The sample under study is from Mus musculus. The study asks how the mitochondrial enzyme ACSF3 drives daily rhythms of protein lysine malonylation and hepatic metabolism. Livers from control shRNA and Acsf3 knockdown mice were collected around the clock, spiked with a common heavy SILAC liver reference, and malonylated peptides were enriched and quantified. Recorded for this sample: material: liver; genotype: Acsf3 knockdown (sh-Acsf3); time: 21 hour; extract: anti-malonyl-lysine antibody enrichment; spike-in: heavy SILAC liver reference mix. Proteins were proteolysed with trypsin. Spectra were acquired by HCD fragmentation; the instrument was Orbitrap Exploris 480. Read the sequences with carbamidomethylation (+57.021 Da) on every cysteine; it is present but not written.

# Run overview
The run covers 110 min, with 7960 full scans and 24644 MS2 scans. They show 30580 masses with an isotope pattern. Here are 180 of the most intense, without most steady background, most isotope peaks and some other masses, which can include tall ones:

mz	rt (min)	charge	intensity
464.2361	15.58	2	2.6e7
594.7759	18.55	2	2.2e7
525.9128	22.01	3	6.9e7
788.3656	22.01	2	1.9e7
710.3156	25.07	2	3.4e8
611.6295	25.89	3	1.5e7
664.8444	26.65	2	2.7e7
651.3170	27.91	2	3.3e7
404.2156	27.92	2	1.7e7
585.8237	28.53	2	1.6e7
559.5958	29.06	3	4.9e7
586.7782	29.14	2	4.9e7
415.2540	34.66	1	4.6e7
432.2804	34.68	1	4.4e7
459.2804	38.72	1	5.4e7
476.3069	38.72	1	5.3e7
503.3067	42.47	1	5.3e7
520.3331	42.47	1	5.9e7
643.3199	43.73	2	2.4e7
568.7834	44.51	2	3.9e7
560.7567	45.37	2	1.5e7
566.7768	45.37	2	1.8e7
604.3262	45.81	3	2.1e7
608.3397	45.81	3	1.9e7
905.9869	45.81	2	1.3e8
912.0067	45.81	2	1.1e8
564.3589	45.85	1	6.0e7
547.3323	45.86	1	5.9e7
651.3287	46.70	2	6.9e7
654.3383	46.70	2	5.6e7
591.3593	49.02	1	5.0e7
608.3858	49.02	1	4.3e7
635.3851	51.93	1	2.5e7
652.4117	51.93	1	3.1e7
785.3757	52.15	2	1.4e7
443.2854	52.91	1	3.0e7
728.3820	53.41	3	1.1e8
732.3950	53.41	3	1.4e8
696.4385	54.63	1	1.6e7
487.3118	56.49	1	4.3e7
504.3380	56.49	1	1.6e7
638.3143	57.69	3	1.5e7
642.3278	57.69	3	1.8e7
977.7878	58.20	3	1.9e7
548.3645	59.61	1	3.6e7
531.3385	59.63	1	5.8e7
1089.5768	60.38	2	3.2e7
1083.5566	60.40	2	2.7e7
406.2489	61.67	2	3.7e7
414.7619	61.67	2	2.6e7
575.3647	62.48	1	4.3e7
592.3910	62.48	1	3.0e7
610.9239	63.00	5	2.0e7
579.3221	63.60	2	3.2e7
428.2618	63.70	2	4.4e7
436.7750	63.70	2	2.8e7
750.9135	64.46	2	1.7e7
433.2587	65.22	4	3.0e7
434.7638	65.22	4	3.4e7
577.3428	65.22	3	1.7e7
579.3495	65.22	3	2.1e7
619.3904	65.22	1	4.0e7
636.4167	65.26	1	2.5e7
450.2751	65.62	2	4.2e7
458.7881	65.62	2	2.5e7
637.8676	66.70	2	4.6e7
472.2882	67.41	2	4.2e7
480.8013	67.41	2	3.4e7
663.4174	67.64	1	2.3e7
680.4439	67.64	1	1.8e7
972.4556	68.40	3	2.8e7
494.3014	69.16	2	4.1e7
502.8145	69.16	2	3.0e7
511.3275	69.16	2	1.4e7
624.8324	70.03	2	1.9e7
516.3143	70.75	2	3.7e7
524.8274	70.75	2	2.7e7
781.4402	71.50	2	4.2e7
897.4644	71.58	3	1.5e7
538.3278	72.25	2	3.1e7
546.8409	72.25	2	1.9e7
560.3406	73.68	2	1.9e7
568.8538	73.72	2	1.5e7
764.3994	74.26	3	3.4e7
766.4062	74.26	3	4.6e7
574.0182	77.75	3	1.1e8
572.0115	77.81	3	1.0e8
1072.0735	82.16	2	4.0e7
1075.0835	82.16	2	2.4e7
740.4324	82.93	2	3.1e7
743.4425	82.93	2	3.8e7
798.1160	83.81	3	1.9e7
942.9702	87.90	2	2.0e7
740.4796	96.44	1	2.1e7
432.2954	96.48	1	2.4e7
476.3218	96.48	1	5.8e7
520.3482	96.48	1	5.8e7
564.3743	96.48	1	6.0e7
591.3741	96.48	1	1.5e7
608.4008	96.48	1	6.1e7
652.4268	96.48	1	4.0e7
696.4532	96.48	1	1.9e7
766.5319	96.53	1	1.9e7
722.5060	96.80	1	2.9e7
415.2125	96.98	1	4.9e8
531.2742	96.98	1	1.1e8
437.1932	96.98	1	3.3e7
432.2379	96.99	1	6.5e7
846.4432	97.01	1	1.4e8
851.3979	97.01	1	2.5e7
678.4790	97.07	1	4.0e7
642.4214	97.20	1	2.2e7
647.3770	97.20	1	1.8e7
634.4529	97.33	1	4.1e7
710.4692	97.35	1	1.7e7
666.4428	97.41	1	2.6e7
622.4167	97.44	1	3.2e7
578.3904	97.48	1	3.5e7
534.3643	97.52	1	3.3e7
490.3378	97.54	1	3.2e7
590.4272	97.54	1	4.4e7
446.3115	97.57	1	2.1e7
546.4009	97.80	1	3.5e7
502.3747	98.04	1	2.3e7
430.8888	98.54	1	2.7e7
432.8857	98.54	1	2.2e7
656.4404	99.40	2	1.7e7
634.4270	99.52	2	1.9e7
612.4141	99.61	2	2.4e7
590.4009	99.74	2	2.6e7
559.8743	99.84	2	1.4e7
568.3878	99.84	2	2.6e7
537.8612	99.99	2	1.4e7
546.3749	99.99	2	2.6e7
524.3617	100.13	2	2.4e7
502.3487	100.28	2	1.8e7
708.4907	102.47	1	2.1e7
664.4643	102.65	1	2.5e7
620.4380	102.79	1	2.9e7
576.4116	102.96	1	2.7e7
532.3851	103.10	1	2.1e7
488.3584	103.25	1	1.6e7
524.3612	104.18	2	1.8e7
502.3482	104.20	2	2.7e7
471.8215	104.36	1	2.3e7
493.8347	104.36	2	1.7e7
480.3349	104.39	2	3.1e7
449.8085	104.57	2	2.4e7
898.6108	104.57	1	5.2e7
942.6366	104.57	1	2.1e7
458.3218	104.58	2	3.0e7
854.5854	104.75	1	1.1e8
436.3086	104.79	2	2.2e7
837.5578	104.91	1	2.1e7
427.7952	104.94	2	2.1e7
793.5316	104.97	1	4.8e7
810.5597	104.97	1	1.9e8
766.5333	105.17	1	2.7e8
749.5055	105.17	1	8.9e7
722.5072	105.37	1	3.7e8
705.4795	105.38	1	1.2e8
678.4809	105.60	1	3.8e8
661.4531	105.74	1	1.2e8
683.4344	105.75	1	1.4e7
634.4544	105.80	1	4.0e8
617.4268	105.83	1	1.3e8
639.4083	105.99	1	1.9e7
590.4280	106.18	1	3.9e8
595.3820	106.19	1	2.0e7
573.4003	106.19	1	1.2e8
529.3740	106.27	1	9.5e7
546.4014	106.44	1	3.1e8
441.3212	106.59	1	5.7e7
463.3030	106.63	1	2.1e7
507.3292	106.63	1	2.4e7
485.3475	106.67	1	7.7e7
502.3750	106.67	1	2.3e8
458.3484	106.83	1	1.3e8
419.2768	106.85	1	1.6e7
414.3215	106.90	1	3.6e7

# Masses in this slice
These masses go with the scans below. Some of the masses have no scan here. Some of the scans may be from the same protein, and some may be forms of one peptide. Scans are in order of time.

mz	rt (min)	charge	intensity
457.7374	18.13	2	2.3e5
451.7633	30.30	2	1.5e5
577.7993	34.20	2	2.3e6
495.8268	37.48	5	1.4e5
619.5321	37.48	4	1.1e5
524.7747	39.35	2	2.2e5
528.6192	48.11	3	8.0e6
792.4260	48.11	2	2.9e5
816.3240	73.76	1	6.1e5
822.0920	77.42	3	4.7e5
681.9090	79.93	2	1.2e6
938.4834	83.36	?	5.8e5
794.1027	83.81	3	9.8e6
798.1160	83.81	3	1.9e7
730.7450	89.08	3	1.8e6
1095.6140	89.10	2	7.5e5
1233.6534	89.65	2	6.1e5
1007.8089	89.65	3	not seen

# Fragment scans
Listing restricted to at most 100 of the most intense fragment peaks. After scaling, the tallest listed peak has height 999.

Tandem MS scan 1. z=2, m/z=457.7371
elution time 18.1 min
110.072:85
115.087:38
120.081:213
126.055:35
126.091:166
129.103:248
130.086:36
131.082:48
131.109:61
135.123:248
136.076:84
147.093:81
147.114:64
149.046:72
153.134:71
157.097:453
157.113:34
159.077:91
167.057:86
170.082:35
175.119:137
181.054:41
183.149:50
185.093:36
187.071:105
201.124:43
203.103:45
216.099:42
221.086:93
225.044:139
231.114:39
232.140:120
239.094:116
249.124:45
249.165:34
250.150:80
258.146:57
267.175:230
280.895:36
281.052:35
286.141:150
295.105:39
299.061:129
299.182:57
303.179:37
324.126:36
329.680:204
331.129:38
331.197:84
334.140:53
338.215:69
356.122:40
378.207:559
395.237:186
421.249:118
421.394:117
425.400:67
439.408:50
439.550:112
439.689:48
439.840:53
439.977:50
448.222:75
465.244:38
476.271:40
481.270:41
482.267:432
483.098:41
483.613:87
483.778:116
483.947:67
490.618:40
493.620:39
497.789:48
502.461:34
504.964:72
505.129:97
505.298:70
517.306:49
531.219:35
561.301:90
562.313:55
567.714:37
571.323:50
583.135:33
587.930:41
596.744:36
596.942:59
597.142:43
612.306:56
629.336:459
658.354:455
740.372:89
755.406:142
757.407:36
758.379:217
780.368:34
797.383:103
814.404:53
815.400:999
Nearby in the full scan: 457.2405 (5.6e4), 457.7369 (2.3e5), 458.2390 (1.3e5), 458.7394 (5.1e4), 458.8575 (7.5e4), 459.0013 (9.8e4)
Labelled peaks: 815.400 y8, 378.207 y4-NH3, 629.336 y6, 157.097 b2, 482.267 y5, 135.123 y1-H2O, 129.103 a2, 267.175 y2, 758.379 y7, 120.081 imm F, 395.237 y4, 286.141 b3, 187.071 GE internal, 797.383 y8-H2O, 159.077 GE-CO internal, 740.372 y7-H2O, 250.150 y2-NH3, 153.134 y1, 338.215 y3, 258.146 a3, 612.306 y6-NH3, 334.140 GEF internal, 216.099 SGA internal, 465.244 y5-NH3, 249.165 y2-H2O
Likeliest peptide: VGEFSGANK(+6) (prob. 0.99)

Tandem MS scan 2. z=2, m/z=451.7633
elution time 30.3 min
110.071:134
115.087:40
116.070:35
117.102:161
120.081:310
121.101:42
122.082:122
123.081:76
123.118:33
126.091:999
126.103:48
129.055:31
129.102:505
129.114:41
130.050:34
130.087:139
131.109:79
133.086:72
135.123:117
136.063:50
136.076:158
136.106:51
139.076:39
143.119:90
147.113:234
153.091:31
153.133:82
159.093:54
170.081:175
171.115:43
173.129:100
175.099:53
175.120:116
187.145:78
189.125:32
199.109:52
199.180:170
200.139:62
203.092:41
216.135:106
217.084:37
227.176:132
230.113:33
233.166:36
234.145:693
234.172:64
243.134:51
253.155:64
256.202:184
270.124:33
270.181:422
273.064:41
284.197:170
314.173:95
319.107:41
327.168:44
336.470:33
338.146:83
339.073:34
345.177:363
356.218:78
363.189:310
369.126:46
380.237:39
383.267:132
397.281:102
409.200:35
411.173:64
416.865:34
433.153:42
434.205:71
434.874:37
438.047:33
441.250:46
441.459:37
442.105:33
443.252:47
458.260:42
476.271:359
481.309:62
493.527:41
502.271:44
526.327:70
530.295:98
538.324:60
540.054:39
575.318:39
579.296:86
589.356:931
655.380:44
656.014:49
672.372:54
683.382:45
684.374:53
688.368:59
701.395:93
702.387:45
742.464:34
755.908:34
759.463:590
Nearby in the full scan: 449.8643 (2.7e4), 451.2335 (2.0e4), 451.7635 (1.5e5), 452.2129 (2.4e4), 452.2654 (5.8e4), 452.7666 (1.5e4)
Labelled peaks: 589.356 y5, 234.145 y2, 129.102 y1-H2O, 345.177 y3-H2O, 476.271 y4, 363.189 y3, 147.113 y1, 130.087 y1-NH3, 216.135 y2-H2O, 314.173 b2, 356.218 LIE internal, 443.252 precursor-NH3++, 458.260 y4-H2O
Likeliest peptide: VK(mal)LIESK (prob. 0.98)

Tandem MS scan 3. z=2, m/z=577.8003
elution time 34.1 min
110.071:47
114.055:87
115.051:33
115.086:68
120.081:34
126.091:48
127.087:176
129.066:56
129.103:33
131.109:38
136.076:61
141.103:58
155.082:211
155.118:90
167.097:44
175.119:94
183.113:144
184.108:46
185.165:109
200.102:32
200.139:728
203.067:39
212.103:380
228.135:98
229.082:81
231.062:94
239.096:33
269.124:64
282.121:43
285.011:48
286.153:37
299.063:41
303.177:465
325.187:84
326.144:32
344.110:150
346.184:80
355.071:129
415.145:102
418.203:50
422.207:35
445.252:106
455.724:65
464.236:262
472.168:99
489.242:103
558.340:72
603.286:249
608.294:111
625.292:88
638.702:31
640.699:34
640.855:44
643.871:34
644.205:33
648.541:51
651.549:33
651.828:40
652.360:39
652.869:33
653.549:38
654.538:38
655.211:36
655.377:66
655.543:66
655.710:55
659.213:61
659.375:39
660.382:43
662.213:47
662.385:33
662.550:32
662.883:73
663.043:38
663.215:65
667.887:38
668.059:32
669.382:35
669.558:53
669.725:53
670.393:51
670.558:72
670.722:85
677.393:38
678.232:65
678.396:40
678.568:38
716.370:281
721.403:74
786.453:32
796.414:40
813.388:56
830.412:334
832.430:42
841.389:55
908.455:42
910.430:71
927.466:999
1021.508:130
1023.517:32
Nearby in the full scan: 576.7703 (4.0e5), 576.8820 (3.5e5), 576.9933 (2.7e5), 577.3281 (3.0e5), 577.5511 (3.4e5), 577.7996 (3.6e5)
Labelled peaks: 927.466 y8, 200.139 a2, 830.412 y7, 464.236 y8++, 228.135 b2, 175.119 y1, 325.187 b3, 910.430 y8-NH3, 455.724 y8-NH3++, 813.388 y7-NH3
Likeliest peptide: QVPEPGERSR (prob. 0.80) or something unlisted (prob. 0.20)

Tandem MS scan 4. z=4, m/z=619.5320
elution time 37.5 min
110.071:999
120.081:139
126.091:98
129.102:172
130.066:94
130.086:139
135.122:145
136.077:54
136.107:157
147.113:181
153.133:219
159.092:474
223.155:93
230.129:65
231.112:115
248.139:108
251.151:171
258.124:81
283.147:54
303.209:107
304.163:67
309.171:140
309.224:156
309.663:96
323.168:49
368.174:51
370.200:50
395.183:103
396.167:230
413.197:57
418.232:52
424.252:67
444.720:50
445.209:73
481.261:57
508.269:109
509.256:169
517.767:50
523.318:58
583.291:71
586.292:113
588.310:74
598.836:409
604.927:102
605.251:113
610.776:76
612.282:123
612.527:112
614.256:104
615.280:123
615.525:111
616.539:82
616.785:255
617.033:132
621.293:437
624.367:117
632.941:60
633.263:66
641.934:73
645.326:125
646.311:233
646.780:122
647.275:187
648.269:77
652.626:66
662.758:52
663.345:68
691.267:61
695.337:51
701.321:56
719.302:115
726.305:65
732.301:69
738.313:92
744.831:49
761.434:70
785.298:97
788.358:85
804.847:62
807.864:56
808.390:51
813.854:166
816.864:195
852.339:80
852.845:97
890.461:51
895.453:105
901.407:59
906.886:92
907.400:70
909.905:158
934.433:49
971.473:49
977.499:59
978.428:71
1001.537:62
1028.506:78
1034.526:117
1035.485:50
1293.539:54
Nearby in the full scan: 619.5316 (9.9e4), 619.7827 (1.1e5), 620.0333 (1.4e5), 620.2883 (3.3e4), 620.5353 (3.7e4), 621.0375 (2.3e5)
Labelled peaks: 110.071 imm H, 159.092 imm W, 646.311 b5-NH3, 396.167 b3-NH3, 647.275 b11-NH3++, 147.113 y1, 129.102 y1-H2O, 509.256 b4-NH3, 813.854 y16++, 120.081 imm F, 130.086 y1-NH3, 645.326 b5-H2O, 615.280 precursor-NH3++++, 646.780 b11-H2O++, 508.269 b4-H2O, 248.139 a2, 395.183 b3-H2O, 604.927 y17+++, 852.845 b15-NH3++ isotope, 906.886 y17++, 258.124 b2-H2O, 852.339 b15-NH3++, 1028.506 y10, 445.209 b7-NH3++, 583.291 y11++, 663.345 b5, 804.847 y16-H2O++, 413.197 b3, 1293.539 b11-NH3, 418.232 y4, 444.720 b7-H2O++, 323.168 b5-H2O++, 971.473 y9
Likeliest peptide: QFHLHWGSSDDHGSEHTVDGVK (prob. 0.90)

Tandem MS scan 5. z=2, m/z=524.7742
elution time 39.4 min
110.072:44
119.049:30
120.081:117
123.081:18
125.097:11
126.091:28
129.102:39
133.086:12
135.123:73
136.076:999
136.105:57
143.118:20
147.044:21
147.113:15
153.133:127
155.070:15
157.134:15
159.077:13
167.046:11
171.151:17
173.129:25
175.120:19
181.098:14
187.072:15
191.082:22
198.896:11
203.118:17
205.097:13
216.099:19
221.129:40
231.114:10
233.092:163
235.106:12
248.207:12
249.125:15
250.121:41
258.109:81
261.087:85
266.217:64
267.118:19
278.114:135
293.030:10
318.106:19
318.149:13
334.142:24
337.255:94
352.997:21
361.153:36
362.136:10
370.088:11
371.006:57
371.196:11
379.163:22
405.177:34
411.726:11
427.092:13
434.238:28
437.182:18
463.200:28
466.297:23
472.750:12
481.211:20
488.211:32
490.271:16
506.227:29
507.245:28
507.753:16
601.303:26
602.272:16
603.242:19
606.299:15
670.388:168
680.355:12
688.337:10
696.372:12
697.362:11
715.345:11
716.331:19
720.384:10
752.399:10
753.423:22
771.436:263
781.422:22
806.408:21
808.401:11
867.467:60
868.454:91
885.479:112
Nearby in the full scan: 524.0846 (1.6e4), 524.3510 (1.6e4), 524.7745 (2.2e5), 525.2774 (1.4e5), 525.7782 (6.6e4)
Labelled peaks: 136.076 imm Y, 771.436 y7, 670.388 y6, 278.114 b2, 153.133 y1, 120.081 imm F, 885.479 y8, 337.255 y3, 868.454 y8-NH3, 261.087 b2-NH3, 258.109 GEA internal, 135.123 y1-H2O, 266.217 y2, 867.467 y8-H2O, 136.105 y1-NH3, 250.121 a2, 221.129 TF-CO internal, 361.153 b3-H2O, 405.177 FGEA internal, 434.238 y8-H2O++, 334.142 FGE internal, 466.297 y4, 379.163 b3, 753.423 y7-H2O, 216.099 NT internal, 249.125 TF internal, 187.072 GE internal, 205.097 FG internal, 159.077 GE-CO internal, 248.207 y2-H2O, 371.196 GEAL internal, 231.114 TF-H2O internal, 362.136 b3-NH3
Likeliest peptide: YNTFGEALK(+6) (prob. 0.99)

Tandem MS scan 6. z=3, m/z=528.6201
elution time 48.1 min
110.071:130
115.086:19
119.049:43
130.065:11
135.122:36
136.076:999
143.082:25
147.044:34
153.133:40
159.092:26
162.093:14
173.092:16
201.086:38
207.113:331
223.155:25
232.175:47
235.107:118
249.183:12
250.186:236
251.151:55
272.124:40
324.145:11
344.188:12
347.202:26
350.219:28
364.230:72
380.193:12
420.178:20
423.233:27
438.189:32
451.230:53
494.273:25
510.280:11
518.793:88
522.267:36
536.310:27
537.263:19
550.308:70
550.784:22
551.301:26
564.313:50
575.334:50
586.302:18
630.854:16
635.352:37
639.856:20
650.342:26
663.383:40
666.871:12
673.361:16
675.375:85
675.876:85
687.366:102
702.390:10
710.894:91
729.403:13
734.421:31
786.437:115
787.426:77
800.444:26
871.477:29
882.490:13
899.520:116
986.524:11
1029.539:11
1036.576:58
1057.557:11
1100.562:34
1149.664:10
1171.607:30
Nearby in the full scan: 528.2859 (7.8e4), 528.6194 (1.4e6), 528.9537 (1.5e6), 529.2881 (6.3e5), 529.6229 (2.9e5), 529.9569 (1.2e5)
Labelled peaks: 136.076 imm Y, 207.113 a2, 250.186 y2, 110.071 imm H, 235.107 b2, 899.520 y7, 786.437 y6, 687.366 y5, 710.894 y12++, 518.793 y8++, 675.375 y11++, 675.876 y11++ isotope, 364.230 y3, 550.308 y4, 1036.576 y8, 251.151 LH internal, 451.230 AELH internal, 575.334 y9++, 232.175 y2-H2O, 272.124 AAE internal, 153.133 y1, 201.086 AE internal, 135.122 y1-H2O, 438.189 HWN internal, 350.219 HLV internal, 159.092 imm W, 347.202 y3-NH3, 143.082 AA internal, 223.155 LH-CO internal, 639.856 y10++, 115.086 AA-CO internal, 173.092 AE-CO internal, 630.854 y10-H2O++, 882.490 y7-NH3, 380.193 ELH internal, 344.188 y5++, 324.145 HW internal, 510.280 y8-NH3++, 1149.664 y9
Likeliest peptide: YAAELHLVHWNPK(+6) (prob. 0.99)

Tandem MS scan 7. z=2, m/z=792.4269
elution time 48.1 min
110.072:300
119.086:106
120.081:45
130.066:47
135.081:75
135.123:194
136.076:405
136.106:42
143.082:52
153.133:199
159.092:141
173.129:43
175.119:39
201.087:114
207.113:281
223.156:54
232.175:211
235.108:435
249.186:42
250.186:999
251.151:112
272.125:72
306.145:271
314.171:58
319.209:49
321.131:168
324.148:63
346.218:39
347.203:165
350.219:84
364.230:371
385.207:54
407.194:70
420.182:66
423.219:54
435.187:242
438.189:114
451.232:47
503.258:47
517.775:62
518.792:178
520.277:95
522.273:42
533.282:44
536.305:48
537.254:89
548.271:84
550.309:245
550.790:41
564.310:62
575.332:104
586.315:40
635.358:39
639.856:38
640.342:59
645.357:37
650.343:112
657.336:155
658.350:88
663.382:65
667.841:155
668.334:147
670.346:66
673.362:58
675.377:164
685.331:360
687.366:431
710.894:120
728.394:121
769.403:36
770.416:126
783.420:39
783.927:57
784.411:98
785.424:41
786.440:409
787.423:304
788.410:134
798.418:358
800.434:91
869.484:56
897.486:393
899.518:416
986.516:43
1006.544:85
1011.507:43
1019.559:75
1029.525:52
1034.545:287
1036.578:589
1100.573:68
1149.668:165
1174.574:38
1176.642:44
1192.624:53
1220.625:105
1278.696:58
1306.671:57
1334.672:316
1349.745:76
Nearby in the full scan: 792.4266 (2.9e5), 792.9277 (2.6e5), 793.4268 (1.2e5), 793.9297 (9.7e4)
The same neutral mass as scan 6, in a different charge state and at about the same time. Recurring here: that scan's y7, y8, y8++, y9, y9++, y10++, y11++ and y12++.
Labelled peaks: 250.186 y2, 1036.578 y8, 235.108 b2, 687.366 y5, 899.518 y7, 786.440 y6, 136.076 imm Y, 897.486 b8, 364.230 y3, 685.331 b6, 798.418 b7, 1334.672 b11, 110.072 imm H, 1034.545 b9, 207.113 a2, 306.145 b3, 550.309 y4, 435.187 b4, 232.175 y2-H2O, 153.133 y1, 135.123 y1-H2O, 518.792 y8++, 1149.668 y9, 347.203 y3-NH3, 675.377 y11++, 657.336 a6, 667.841 b11++, 159.092 imm W, 770.416 a7, 710.894 y12++, 438.189 HWN internal, 201.087 AE internal, 251.151 LH internal, 1220.625 b10, 575.332 y9++, 520.277 a5, 537.254 VHWN internal, 1006.544 a9, 548.271 b5, 350.219 HLV internal, 1349.745 y11, 1019.559 y8-NH3, 272.125 AAE internal, 407.194 a4, 670.346 y5-NH3, 324.148 HW internal, 517.775 b9++, 1278.696 y10, 314.171 AEL internal, 1306.671 a11, 783.927 precursor-H2O++ isotope, 869.484 a8, 223.156 LH-CO internal, 385.207 y6-NH3++, 1192.624 a10, 143.082 AA internal, 451.232 AELH internal, 533.282 y4-NH3, 136.106 y1-NH3, 783.420 precursor-H2O++, 346.218 y3-H2O, 639.856 y10++, 769.403 y6-NH3
Likeliest peptide: YAAELHLVHWNPK(+6) (prob. 0.99)

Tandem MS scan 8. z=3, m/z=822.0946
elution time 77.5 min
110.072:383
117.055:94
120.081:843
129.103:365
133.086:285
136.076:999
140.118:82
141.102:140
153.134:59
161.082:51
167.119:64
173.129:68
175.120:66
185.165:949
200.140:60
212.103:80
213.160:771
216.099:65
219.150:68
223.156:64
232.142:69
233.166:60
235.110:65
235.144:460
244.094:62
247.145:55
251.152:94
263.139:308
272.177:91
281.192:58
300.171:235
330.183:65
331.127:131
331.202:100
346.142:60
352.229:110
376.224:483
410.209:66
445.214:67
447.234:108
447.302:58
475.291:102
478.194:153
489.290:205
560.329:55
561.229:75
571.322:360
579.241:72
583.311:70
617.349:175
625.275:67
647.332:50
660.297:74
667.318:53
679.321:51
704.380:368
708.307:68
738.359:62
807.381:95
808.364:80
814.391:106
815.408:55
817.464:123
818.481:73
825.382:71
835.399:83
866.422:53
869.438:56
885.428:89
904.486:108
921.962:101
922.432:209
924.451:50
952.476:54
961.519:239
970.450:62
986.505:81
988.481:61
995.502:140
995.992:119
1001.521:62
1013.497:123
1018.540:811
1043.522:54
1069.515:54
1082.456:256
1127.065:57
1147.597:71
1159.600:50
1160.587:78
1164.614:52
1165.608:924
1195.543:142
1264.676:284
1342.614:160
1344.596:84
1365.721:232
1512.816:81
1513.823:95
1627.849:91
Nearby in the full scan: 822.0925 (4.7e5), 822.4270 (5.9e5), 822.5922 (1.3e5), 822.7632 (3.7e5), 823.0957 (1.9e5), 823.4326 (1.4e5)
Labelled peaks: 136.076 imm Y, 185.165 a2, 1165.608 y12, 120.081 imm F, 1018.540 y11, 213.160 b2, 376.224 b3, 235.144 VY-CO internal, 110.072 imm H, 704.380 y7, 263.139 VY internal, 1264.676 y13, 961.519 y10, 1365.721 y14, 489.290 y4, 617.349 y6, 478.194 FSQD internal, 995.502 y19++, 331.127 SQD internal, 817.464 y8, 352.229 y3, 904.486 y9, 475.291 b4, 921.962 y18++, 1513.823 y15 isotope, 1512.816 y15, 1147.597 y12-H2O, 583.311 y12++, 219.150 VF-CO internal, 410.209 YVF internal, 216.099 SQ internal, 235.110 FS internal, 244.094 QD internal, 1001.521 y11-NH3, 153.134 y1, 281.192 y2, 869.438 y17-H2O++, 560.329 y5, 247.145 VF internal, 952.476 b8
Likeliest peptide: LVYVFSQDFTVFGGSLSGAHAQK(+6) (prob. 0.99)

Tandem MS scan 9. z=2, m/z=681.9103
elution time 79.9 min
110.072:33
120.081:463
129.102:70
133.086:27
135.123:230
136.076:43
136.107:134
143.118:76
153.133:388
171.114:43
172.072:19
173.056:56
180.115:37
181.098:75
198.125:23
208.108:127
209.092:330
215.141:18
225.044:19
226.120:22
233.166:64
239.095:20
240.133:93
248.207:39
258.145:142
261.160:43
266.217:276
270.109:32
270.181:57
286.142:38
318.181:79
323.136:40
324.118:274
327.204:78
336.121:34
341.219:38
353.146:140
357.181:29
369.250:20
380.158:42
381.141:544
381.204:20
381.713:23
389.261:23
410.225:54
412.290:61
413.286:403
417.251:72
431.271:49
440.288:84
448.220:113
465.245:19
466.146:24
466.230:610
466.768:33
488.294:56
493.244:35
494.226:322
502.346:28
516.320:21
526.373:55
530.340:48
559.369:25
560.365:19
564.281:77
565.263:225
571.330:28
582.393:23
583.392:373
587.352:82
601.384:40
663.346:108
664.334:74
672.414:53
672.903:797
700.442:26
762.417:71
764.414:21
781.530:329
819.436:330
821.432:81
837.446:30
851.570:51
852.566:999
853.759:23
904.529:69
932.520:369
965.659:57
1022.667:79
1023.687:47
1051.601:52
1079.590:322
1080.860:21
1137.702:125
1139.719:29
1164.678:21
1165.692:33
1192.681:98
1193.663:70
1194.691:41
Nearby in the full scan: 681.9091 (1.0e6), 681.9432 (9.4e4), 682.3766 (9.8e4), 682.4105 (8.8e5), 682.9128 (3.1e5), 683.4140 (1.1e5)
Labelled peaks: 852.566 y8, 672.903 precursor-H2O++, 381.141 b4-NH3, 120.081 imm F, 413.286 y3, 153.133 y1, 583.392 y5, 932.520 b10-H2O, 819.436 b9-H2O, 209.092 b2-NH3, 781.530 y7, 1079.590 b11-H2O, 494.226 b5-NH3, 266.217 y2, 324.118 b3-NH3, 135.123 y1-H2O, 565.263 b6-NH3, 136.107 y1-NH3, 208.108 b2-H2O, 1137.702 y11, 663.346 b7-H2O, 1192.681 b12-H2O, 318.181 GIF internal, 1022.667 y10, 327.204 AVVG internal, 564.281 b6-H2O, 143.118 GI-CO internal, 664.334 b7-NH3, 417.251 VGIF internal, 762.417 b8-H2O, 1193.663 b12-NH3, 233.166 IF-CO internal, 270.181 AVV internal, 965.659 y9, 173.056 DG internal, 526.373 y4, 171.114 GI internal, 261.160 IF internal, 380.158 b4-H2O, 323.136 b3-H2O, 248.207 y2-H2O, 286.142 DGI internal, 341.219 GIAV internal, 493.244 b5-H2O, 270.109 PDG internal, 837.446 b9, 198.125 a2, 226.120 b2, 369.250 VVGI internal
Likeliest peptide: QPDGIAVVGIFLK(+6) (prob. 0.99)

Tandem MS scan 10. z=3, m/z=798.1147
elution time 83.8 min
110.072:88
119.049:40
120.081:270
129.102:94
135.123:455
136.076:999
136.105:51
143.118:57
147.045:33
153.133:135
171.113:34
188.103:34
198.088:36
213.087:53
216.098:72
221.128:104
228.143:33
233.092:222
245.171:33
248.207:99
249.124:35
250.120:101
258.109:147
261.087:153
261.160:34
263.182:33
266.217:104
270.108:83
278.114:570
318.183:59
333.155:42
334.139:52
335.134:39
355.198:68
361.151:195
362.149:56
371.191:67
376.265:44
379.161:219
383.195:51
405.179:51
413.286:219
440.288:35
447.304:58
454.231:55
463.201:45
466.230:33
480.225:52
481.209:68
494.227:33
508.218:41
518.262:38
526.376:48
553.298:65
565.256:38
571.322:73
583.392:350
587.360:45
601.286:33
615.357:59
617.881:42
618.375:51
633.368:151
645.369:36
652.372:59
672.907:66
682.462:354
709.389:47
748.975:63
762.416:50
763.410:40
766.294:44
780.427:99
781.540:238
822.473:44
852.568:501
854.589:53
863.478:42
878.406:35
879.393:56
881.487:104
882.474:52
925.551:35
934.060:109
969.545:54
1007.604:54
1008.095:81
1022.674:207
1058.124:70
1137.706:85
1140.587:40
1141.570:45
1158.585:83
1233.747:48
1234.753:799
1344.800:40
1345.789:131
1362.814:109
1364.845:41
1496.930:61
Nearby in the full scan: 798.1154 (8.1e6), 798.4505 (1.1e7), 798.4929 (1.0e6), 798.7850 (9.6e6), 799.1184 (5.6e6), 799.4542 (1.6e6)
Compared with scan 9, the neutral mass is about 1029.52 Da heavier. Shared peaks include that scan's y2, y3, y4, y5, y7, y8, y10 and y11.
Labelled peaks: 136.076 imm Y, 1234.753 y12, 278.114 b2, 852.568 y8, 135.123 y1-H2O, 682.462 y6, 583.392 y5, 120.081 imm F, 781.540 y7, 379.161 b3, 413.286 y3, 1022.674 y10, 361.151 b3-H2O, 261.087 b2-NH3, 258.109 GEA internal, 153.133 y1, 1345.789 y13-NH3, 934.060 y18++, 1362.814 y13, 221.128 TF-CO internal, 266.217 y2, 250.120 a2, 248.207 y2-H2O, 1137.706 y11, 1158.585 b10, 270.108 PDG internal, 216.098 NT internal, 1058.124 y20++, 371.191 GEAL internal, 672.907 y13-H2O++, 553.298 PDGIAV internal, 748.975 y14++, 1496.930 y14, 318.183 GIF internal, 447.304 ALK(+6)Q internal, 143.118 GI-CO internal, 879.393 b8-NH3, 454.231 PDGIA internal, 1007.604 y19++, 213.087 PD internal, 334.139 FGE internal, 405.179 FGEA internal, 383.195 PDGI internal, 136.105 y1-NH3, 526.376 y4, 1141.570 b10-NH3, 376.265 LK(+6)Q internal, 617.881 y12++, 508.218 b4-H2O, 1344.800 y13-H2O, 1140.587 b10-H2O, 198.088 NT-H2O internal, 878.406 b8-H2O, 249.124 TF internal, 925.551 y18-NH3++, 261.160 IF internal, 171.113 GI internal, 188.103 NT-CO internal, 263.182 K(+6)Q internal
Likeliest peptide: YNTFGEALK(+6)QPDGIAVVGIFLK(+6) (prob. 0.99)

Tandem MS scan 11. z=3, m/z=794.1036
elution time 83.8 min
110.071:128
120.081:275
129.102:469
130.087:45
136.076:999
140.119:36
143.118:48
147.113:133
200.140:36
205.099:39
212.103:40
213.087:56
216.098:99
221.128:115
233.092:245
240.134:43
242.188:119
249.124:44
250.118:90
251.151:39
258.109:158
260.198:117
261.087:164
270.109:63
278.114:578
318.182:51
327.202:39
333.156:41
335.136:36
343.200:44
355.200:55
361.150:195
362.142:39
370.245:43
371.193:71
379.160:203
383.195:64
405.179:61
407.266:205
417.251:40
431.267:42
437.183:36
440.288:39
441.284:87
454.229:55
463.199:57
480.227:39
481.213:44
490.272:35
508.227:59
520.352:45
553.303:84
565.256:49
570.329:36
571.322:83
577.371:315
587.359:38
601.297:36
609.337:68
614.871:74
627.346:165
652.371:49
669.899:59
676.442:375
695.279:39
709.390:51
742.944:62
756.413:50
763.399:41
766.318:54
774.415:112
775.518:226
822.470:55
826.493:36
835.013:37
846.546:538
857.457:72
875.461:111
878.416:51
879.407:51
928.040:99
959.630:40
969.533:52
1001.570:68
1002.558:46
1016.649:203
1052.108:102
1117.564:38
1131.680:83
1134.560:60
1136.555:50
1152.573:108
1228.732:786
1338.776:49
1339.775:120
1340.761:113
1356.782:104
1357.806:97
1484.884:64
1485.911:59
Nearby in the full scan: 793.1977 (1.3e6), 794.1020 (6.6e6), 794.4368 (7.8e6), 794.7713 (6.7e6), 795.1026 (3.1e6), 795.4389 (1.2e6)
Compared with scan 10, the neutral mass is about 12.03 Da lighter. Shared peaks include that scan's b2 and b3. Shifted by that mass, divided by the ion's charge: scan 10's y14 to 1484.884, y14++ to 742.944, y18++ to 928.040, y19++ to 1001.570, y20++ to 1052.108.
Labelled peaks: 136.076 imm Y, 1228.732 y12, 278.114 b2, 846.546 y8, 129.102 y1-H2O, 676.442 y6, 577.371 y5, 120.081 imm F, 775.518 y7, 407.266 y3, 1016.649 y10, 379.160 b3, 361.150 b3-H2O, 261.087 b2-NH3, 258.109 GEA internal, 147.113 y1, 1339.775 y13-NH3, 242.188 y2-H2O, 260.198 y2, 221.128 TF-CO internal, 1152.573 b10, 1356.782 y13, 1052.108 y20++, 928.040 y18++, 216.098 NT internal, 250.118 a2, 441.284 ALKQ internal, 1131.680 y11, 614.871 y12++, 371.193 GEAL internal, 1001.570 y19++, 383.195 PDGI internal, 1484.884 y14, 270.109 PDG internal, 742.944 y14++, 405.179 FGEA internal, 1134.560 b10-H2O, 669.899 y13-H2O++, 508.227 b4-H2O, 213.087 PD internal, 454.229 PDGIA internal, 766.318 b7-NH3, 318.182 GIF internal, 878.416 b8-H2O, 1338.776 y13-H2O, 520.352 y4, 130.087 y1-NH3, 249.124 TF internal, 370.245 LKQ internal, 431.267 GIFL internal, 417.251 VGIF internal, 959.630 y9, 327.202 AVVG internal, 205.099 FG internal, 695.279 b6-NH3, 835.013 y16++, 826.493 y16-NH3++
Likeliest peptide: YNTFGEALKQPDGIAVVGIFLK (prob. 0.99)

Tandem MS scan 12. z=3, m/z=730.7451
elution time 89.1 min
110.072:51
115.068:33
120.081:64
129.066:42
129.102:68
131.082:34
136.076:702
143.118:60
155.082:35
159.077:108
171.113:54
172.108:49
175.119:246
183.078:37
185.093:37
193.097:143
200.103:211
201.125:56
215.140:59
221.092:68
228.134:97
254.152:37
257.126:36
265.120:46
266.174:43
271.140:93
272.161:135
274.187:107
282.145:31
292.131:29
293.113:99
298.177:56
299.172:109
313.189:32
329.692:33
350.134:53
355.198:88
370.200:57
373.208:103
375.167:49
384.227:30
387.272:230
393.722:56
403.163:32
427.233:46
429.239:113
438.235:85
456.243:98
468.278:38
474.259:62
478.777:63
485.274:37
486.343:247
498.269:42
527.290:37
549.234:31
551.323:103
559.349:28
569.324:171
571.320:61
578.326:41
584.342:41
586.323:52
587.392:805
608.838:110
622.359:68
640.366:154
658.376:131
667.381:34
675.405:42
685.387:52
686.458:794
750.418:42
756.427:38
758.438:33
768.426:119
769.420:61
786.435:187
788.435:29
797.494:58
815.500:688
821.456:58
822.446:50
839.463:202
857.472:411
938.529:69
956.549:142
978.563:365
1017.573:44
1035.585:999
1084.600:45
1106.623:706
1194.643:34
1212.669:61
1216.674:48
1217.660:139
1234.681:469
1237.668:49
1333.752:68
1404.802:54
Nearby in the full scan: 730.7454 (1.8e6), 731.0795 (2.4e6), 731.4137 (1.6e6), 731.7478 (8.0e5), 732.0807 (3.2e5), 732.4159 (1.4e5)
Labelled peaks: 1035.585 y9, 587.392 y5, 686.458 y6, 1106.623 y10, 136.076 imm Y, 815.500 y7, 1234.681 y11, 857.472 b9, 978.563 y8, 486.343 y4, 175.119 y1, 387.272 y3, 200.103 AQ internal, 839.463 b9-H2O, 786.435 b8, 569.324 b6-H2O, 640.366 b7-H2O, 193.097 GY-CO internal, 956.549 b10, 1217.660 y11-NH3, 272.161 b3, 658.376 b7, 768.426 b8-H2O, 429.239 EVTV internal, 608.838 y11-H2O++, 299.172 QAV internal, 159.077 b2, 274.187 y2, 373.208 b4, 293.113 YE internal, 456.243 b5-H2O, 228.134 VQ internal, 271.140 AQA internal, 355.198 b4-H2O, 938.529 b10-H2O, 221.092 GY internal, 1333.752 y12, 474.259 b5, 769.420 b8-NH3, 1212.669 b13, 143.118 GL-CO internal, 215.140 LT internal, 797.494 y7-H2O, 201.125 VT internal, 1404.802 y13, 171.113 GL internal, 350.134 GYE internal, 172.108 AQ-CO internal, 1216.674 y11-H2O, 427.233 QAVQ internal, 265.120 YE-CO internal, 1084.600 b11, 1017.573 y9-H2O, 129.066 AG internal, 254.152 b3-H2O, 257.126 QAG internal, 1194.643 b13-H2O, 131.082 a2, 667.381 y12++, 758.438 a8, 313.189 LAQ internal, 384.227 LAQA internal, 292.131 AGY internal
Likeliest peptide: TGLTTLAQAVQAGYEVTVLVR (prob. 0.99)

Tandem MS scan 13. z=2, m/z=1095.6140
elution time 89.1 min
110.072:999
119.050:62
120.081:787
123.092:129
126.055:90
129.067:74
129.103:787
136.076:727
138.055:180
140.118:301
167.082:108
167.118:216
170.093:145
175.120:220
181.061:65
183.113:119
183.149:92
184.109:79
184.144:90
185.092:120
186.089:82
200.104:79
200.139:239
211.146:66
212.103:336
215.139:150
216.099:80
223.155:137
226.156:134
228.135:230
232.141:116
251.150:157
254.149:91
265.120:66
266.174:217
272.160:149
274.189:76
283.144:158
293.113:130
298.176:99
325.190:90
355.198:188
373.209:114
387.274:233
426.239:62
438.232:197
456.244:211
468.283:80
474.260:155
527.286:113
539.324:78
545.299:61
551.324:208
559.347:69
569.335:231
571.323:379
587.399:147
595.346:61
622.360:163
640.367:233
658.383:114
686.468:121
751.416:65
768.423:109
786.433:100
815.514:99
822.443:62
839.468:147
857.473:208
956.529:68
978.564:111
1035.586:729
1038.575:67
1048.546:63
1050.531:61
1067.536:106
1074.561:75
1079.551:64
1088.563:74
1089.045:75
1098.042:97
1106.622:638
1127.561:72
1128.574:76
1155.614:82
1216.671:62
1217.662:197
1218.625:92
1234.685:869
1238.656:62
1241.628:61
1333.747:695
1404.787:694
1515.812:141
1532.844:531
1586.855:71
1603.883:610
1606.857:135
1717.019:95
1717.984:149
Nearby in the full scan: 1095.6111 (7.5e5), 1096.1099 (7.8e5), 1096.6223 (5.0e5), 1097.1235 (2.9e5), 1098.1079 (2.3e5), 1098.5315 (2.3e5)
Same neutral mass as scan 12, in a different charge state and at about the same time. The peaks in common include scan 12's y6, y7, y8, y9, y10, y11, y12 and y13.
Labelled peaks: 1234.685 y11, 1035.586 y9, 136.076 imm Y, 1333.747 y12, 1404.787 y13, 1106.622 y10, 1603.883 y15, 1532.844 y14, 200.139 VQ-CO internal, 387.274 y3, 640.367 b7-H2O, 569.335 b6-H2O, 228.135 VQ internal, 175.120 y1, 456.244 b5-H2O, 857.473 b9, 1217.662 y11-NH3, 355.198 b4-H2O, 474.260 b5, 215.139 LT internal, 272.160 b3, 587.399 y5, 839.468 b9-H2O, 1515.812 y14-NH3, 293.113 YE internal, 686.468 y6, 658.383 b7, 373.209 b4, 978.564 y8, 768.423 b8-H2O, 786.433 b8, 815.514 y7, 254.149 b3-H2O, 200.104 AQ internal, 274.189 y2, 129.067 AG internal, 1586.855 y15-NH3, 956.529 b10, 265.120 YE-CO internal, 1216.671 y11-H2O, 545.299 y10-NH3++
Likeliest peptide: TGLTTLAQAVQAGYEVTVLVR (prob. 0.99)

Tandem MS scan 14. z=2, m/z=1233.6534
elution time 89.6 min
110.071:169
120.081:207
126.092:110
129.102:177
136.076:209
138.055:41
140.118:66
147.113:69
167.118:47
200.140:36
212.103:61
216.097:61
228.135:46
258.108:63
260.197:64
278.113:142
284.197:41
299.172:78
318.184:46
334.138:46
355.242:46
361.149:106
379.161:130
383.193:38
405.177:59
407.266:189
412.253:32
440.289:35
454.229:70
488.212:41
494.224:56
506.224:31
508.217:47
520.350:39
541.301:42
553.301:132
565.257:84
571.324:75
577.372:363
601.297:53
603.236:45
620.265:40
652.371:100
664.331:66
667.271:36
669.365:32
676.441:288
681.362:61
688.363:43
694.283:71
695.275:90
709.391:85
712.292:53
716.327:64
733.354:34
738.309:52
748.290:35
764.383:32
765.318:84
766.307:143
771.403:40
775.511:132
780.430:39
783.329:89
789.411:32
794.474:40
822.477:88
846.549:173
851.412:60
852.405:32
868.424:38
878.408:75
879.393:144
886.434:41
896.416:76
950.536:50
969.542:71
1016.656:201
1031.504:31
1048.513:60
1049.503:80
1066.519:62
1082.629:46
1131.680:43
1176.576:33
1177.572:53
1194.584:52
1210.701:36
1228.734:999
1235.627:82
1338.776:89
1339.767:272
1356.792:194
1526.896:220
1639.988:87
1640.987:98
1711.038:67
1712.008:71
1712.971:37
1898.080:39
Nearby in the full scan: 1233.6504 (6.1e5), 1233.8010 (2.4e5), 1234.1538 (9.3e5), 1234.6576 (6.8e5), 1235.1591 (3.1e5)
Relative to scan 11, the neutral mass is about 86.00 Da heavier. The peaks in common include scan 11's y5, y6, y7, y8, y10, y11, y12 and y13.
Labelled peaks: 1228.734 y12, 577.372 y5, 676.441 y6, 1339.767 y13-NH3, 136.076 imm Y, 120.081 imm F, 1016.656 y10, 1356.792 y13, 407.266 y3, 129.102 y1-H2O, 846.549 y8, 879.393 b8-NH3, 766.307 b7-NH3, 278.113 b2, 775.511 y7, 553.301 LK(mal)QP internal, 379.161 b3, 361.149 b3-H2O, 695.275 b6-NH3, 1338.776 y13-H2O, 783.329 b7, 765.318 b7-H2O, 896.416 b8, 878.408 b8-H2O, 694.283 b6-H2O, 454.229 PDGIA internal, 147.113 y1, 260.197 y2, 258.108 GEA internal, 216.097 NT internal, 405.177 FGEA internal, 712.292 b6, 508.217 b4-H2O, 318.184 GIF internal, 334.138 FGE internal, 1131.680 y11, 284.197 IAV internal, 520.350 y4, 868.424 a8, 383.193 PDGI internal
Likeliest peptide: YNTFGEALK(mal)QPDGIAVVGIFLK (prob. 0.99)

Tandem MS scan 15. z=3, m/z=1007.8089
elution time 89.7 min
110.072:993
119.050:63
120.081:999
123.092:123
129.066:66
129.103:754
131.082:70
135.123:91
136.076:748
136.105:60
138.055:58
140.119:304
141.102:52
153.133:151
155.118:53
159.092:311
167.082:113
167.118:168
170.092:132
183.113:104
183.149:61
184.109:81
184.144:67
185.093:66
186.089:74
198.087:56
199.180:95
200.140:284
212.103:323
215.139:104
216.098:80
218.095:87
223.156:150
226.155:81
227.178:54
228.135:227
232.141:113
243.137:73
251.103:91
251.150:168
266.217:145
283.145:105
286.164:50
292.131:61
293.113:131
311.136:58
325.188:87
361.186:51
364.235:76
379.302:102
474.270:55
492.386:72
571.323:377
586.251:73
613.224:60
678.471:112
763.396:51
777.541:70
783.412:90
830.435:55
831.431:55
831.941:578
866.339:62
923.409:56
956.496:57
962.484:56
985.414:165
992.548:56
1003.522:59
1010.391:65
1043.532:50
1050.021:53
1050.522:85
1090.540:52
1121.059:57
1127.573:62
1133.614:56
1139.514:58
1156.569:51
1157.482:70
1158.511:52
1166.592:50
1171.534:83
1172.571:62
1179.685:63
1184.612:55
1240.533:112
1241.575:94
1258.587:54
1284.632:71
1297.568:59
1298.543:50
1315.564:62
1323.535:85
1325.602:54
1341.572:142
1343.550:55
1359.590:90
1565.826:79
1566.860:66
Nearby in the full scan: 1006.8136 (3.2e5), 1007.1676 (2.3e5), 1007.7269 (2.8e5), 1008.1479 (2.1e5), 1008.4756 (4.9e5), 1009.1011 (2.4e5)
Labelled peaks: 120.081 imm F, 110.072 imm H, 136.076 imm Y, 831.941 y13++, 159.092 imm W, 153.133 y1, 266.217 y2, 1341.572 b11-H2O, 678.471 y5, 379.302 y3, 251.103 a2, 135.123 y1-H2O, 783.412 y12++, 1359.590 b11, 1050.522 y17++ isotope, 1565.826 y12, 492.386 y4, 777.541 y6, 1157.482 b9, 1010.391 b8, 1179.685 y9, 866.339 b6, 292.131 GSF internal, 136.105 y1-NH3, 1050.021 y17++
Likeliest peptide: DYWTYHGSFTTPPCEECIVWLLLK(+6) (prob. 0.90)

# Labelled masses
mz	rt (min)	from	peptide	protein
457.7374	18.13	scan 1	VGEFSGANK(+6)	Txn
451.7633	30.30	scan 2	VK(mal)LIESK	Txn (or a close relative)
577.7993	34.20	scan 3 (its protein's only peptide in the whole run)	QVPEPGERSR (uncertain)	Adgrb2, if the peptide is right (rests on one peptide)
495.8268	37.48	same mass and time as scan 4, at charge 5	QFHLHWGSSDDHGSEHTVDGVK	Ca3
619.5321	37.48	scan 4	QFHLHWGSSDDHGSEHTVDGVK	Ca3
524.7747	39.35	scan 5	YNTFGEALK(+6)	Ca3
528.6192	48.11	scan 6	YAAELHLVHWNPK(+6)	Ca3
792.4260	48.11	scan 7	YAAELHLVHWNPK(+6)	Ca3
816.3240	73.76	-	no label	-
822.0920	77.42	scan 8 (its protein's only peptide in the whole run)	LVYVFSQDFTVFGGSLSGAHAQK(+6)	Pccb (rests on one peptide)
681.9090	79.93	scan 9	QPDGIAVVGIFLK(+6)	Ca3
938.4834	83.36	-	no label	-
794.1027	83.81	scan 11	YNTFGEALKQPDGIAVVGIFLK	Ca3
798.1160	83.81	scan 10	YNTFGEALK(+6)QPDGIAVVGIFLK(+6)	Ca3
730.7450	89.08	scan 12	TGLTTLAQAVQAGYEVTVLVR	Blvrb
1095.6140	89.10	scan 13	TGLTTLAQAVQAGYEVTVLVR	Blvrb
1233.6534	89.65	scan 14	YNTFGEALK(mal)QPDGIAVVGIFLK	Ca3
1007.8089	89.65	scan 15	DYWTYHGSFTTPPCEECIVWLLLK(+6)	Ca3

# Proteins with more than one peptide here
- Scans 1 and 2: 2 peptides of Thioredoxin (Txn, P10639). These scans cover residues 2-8 and 86-94 of its 105 residues. 1 of the peptides could also come from a close relative.
- Scans 4, 5, 6, 7, 9, 10, 11, 14 and 15: 6 peptides of Carbonic anhydrase 3 (Ca3, P16015). These scans cover residues 92-148 and 189-212 of its 260 residues.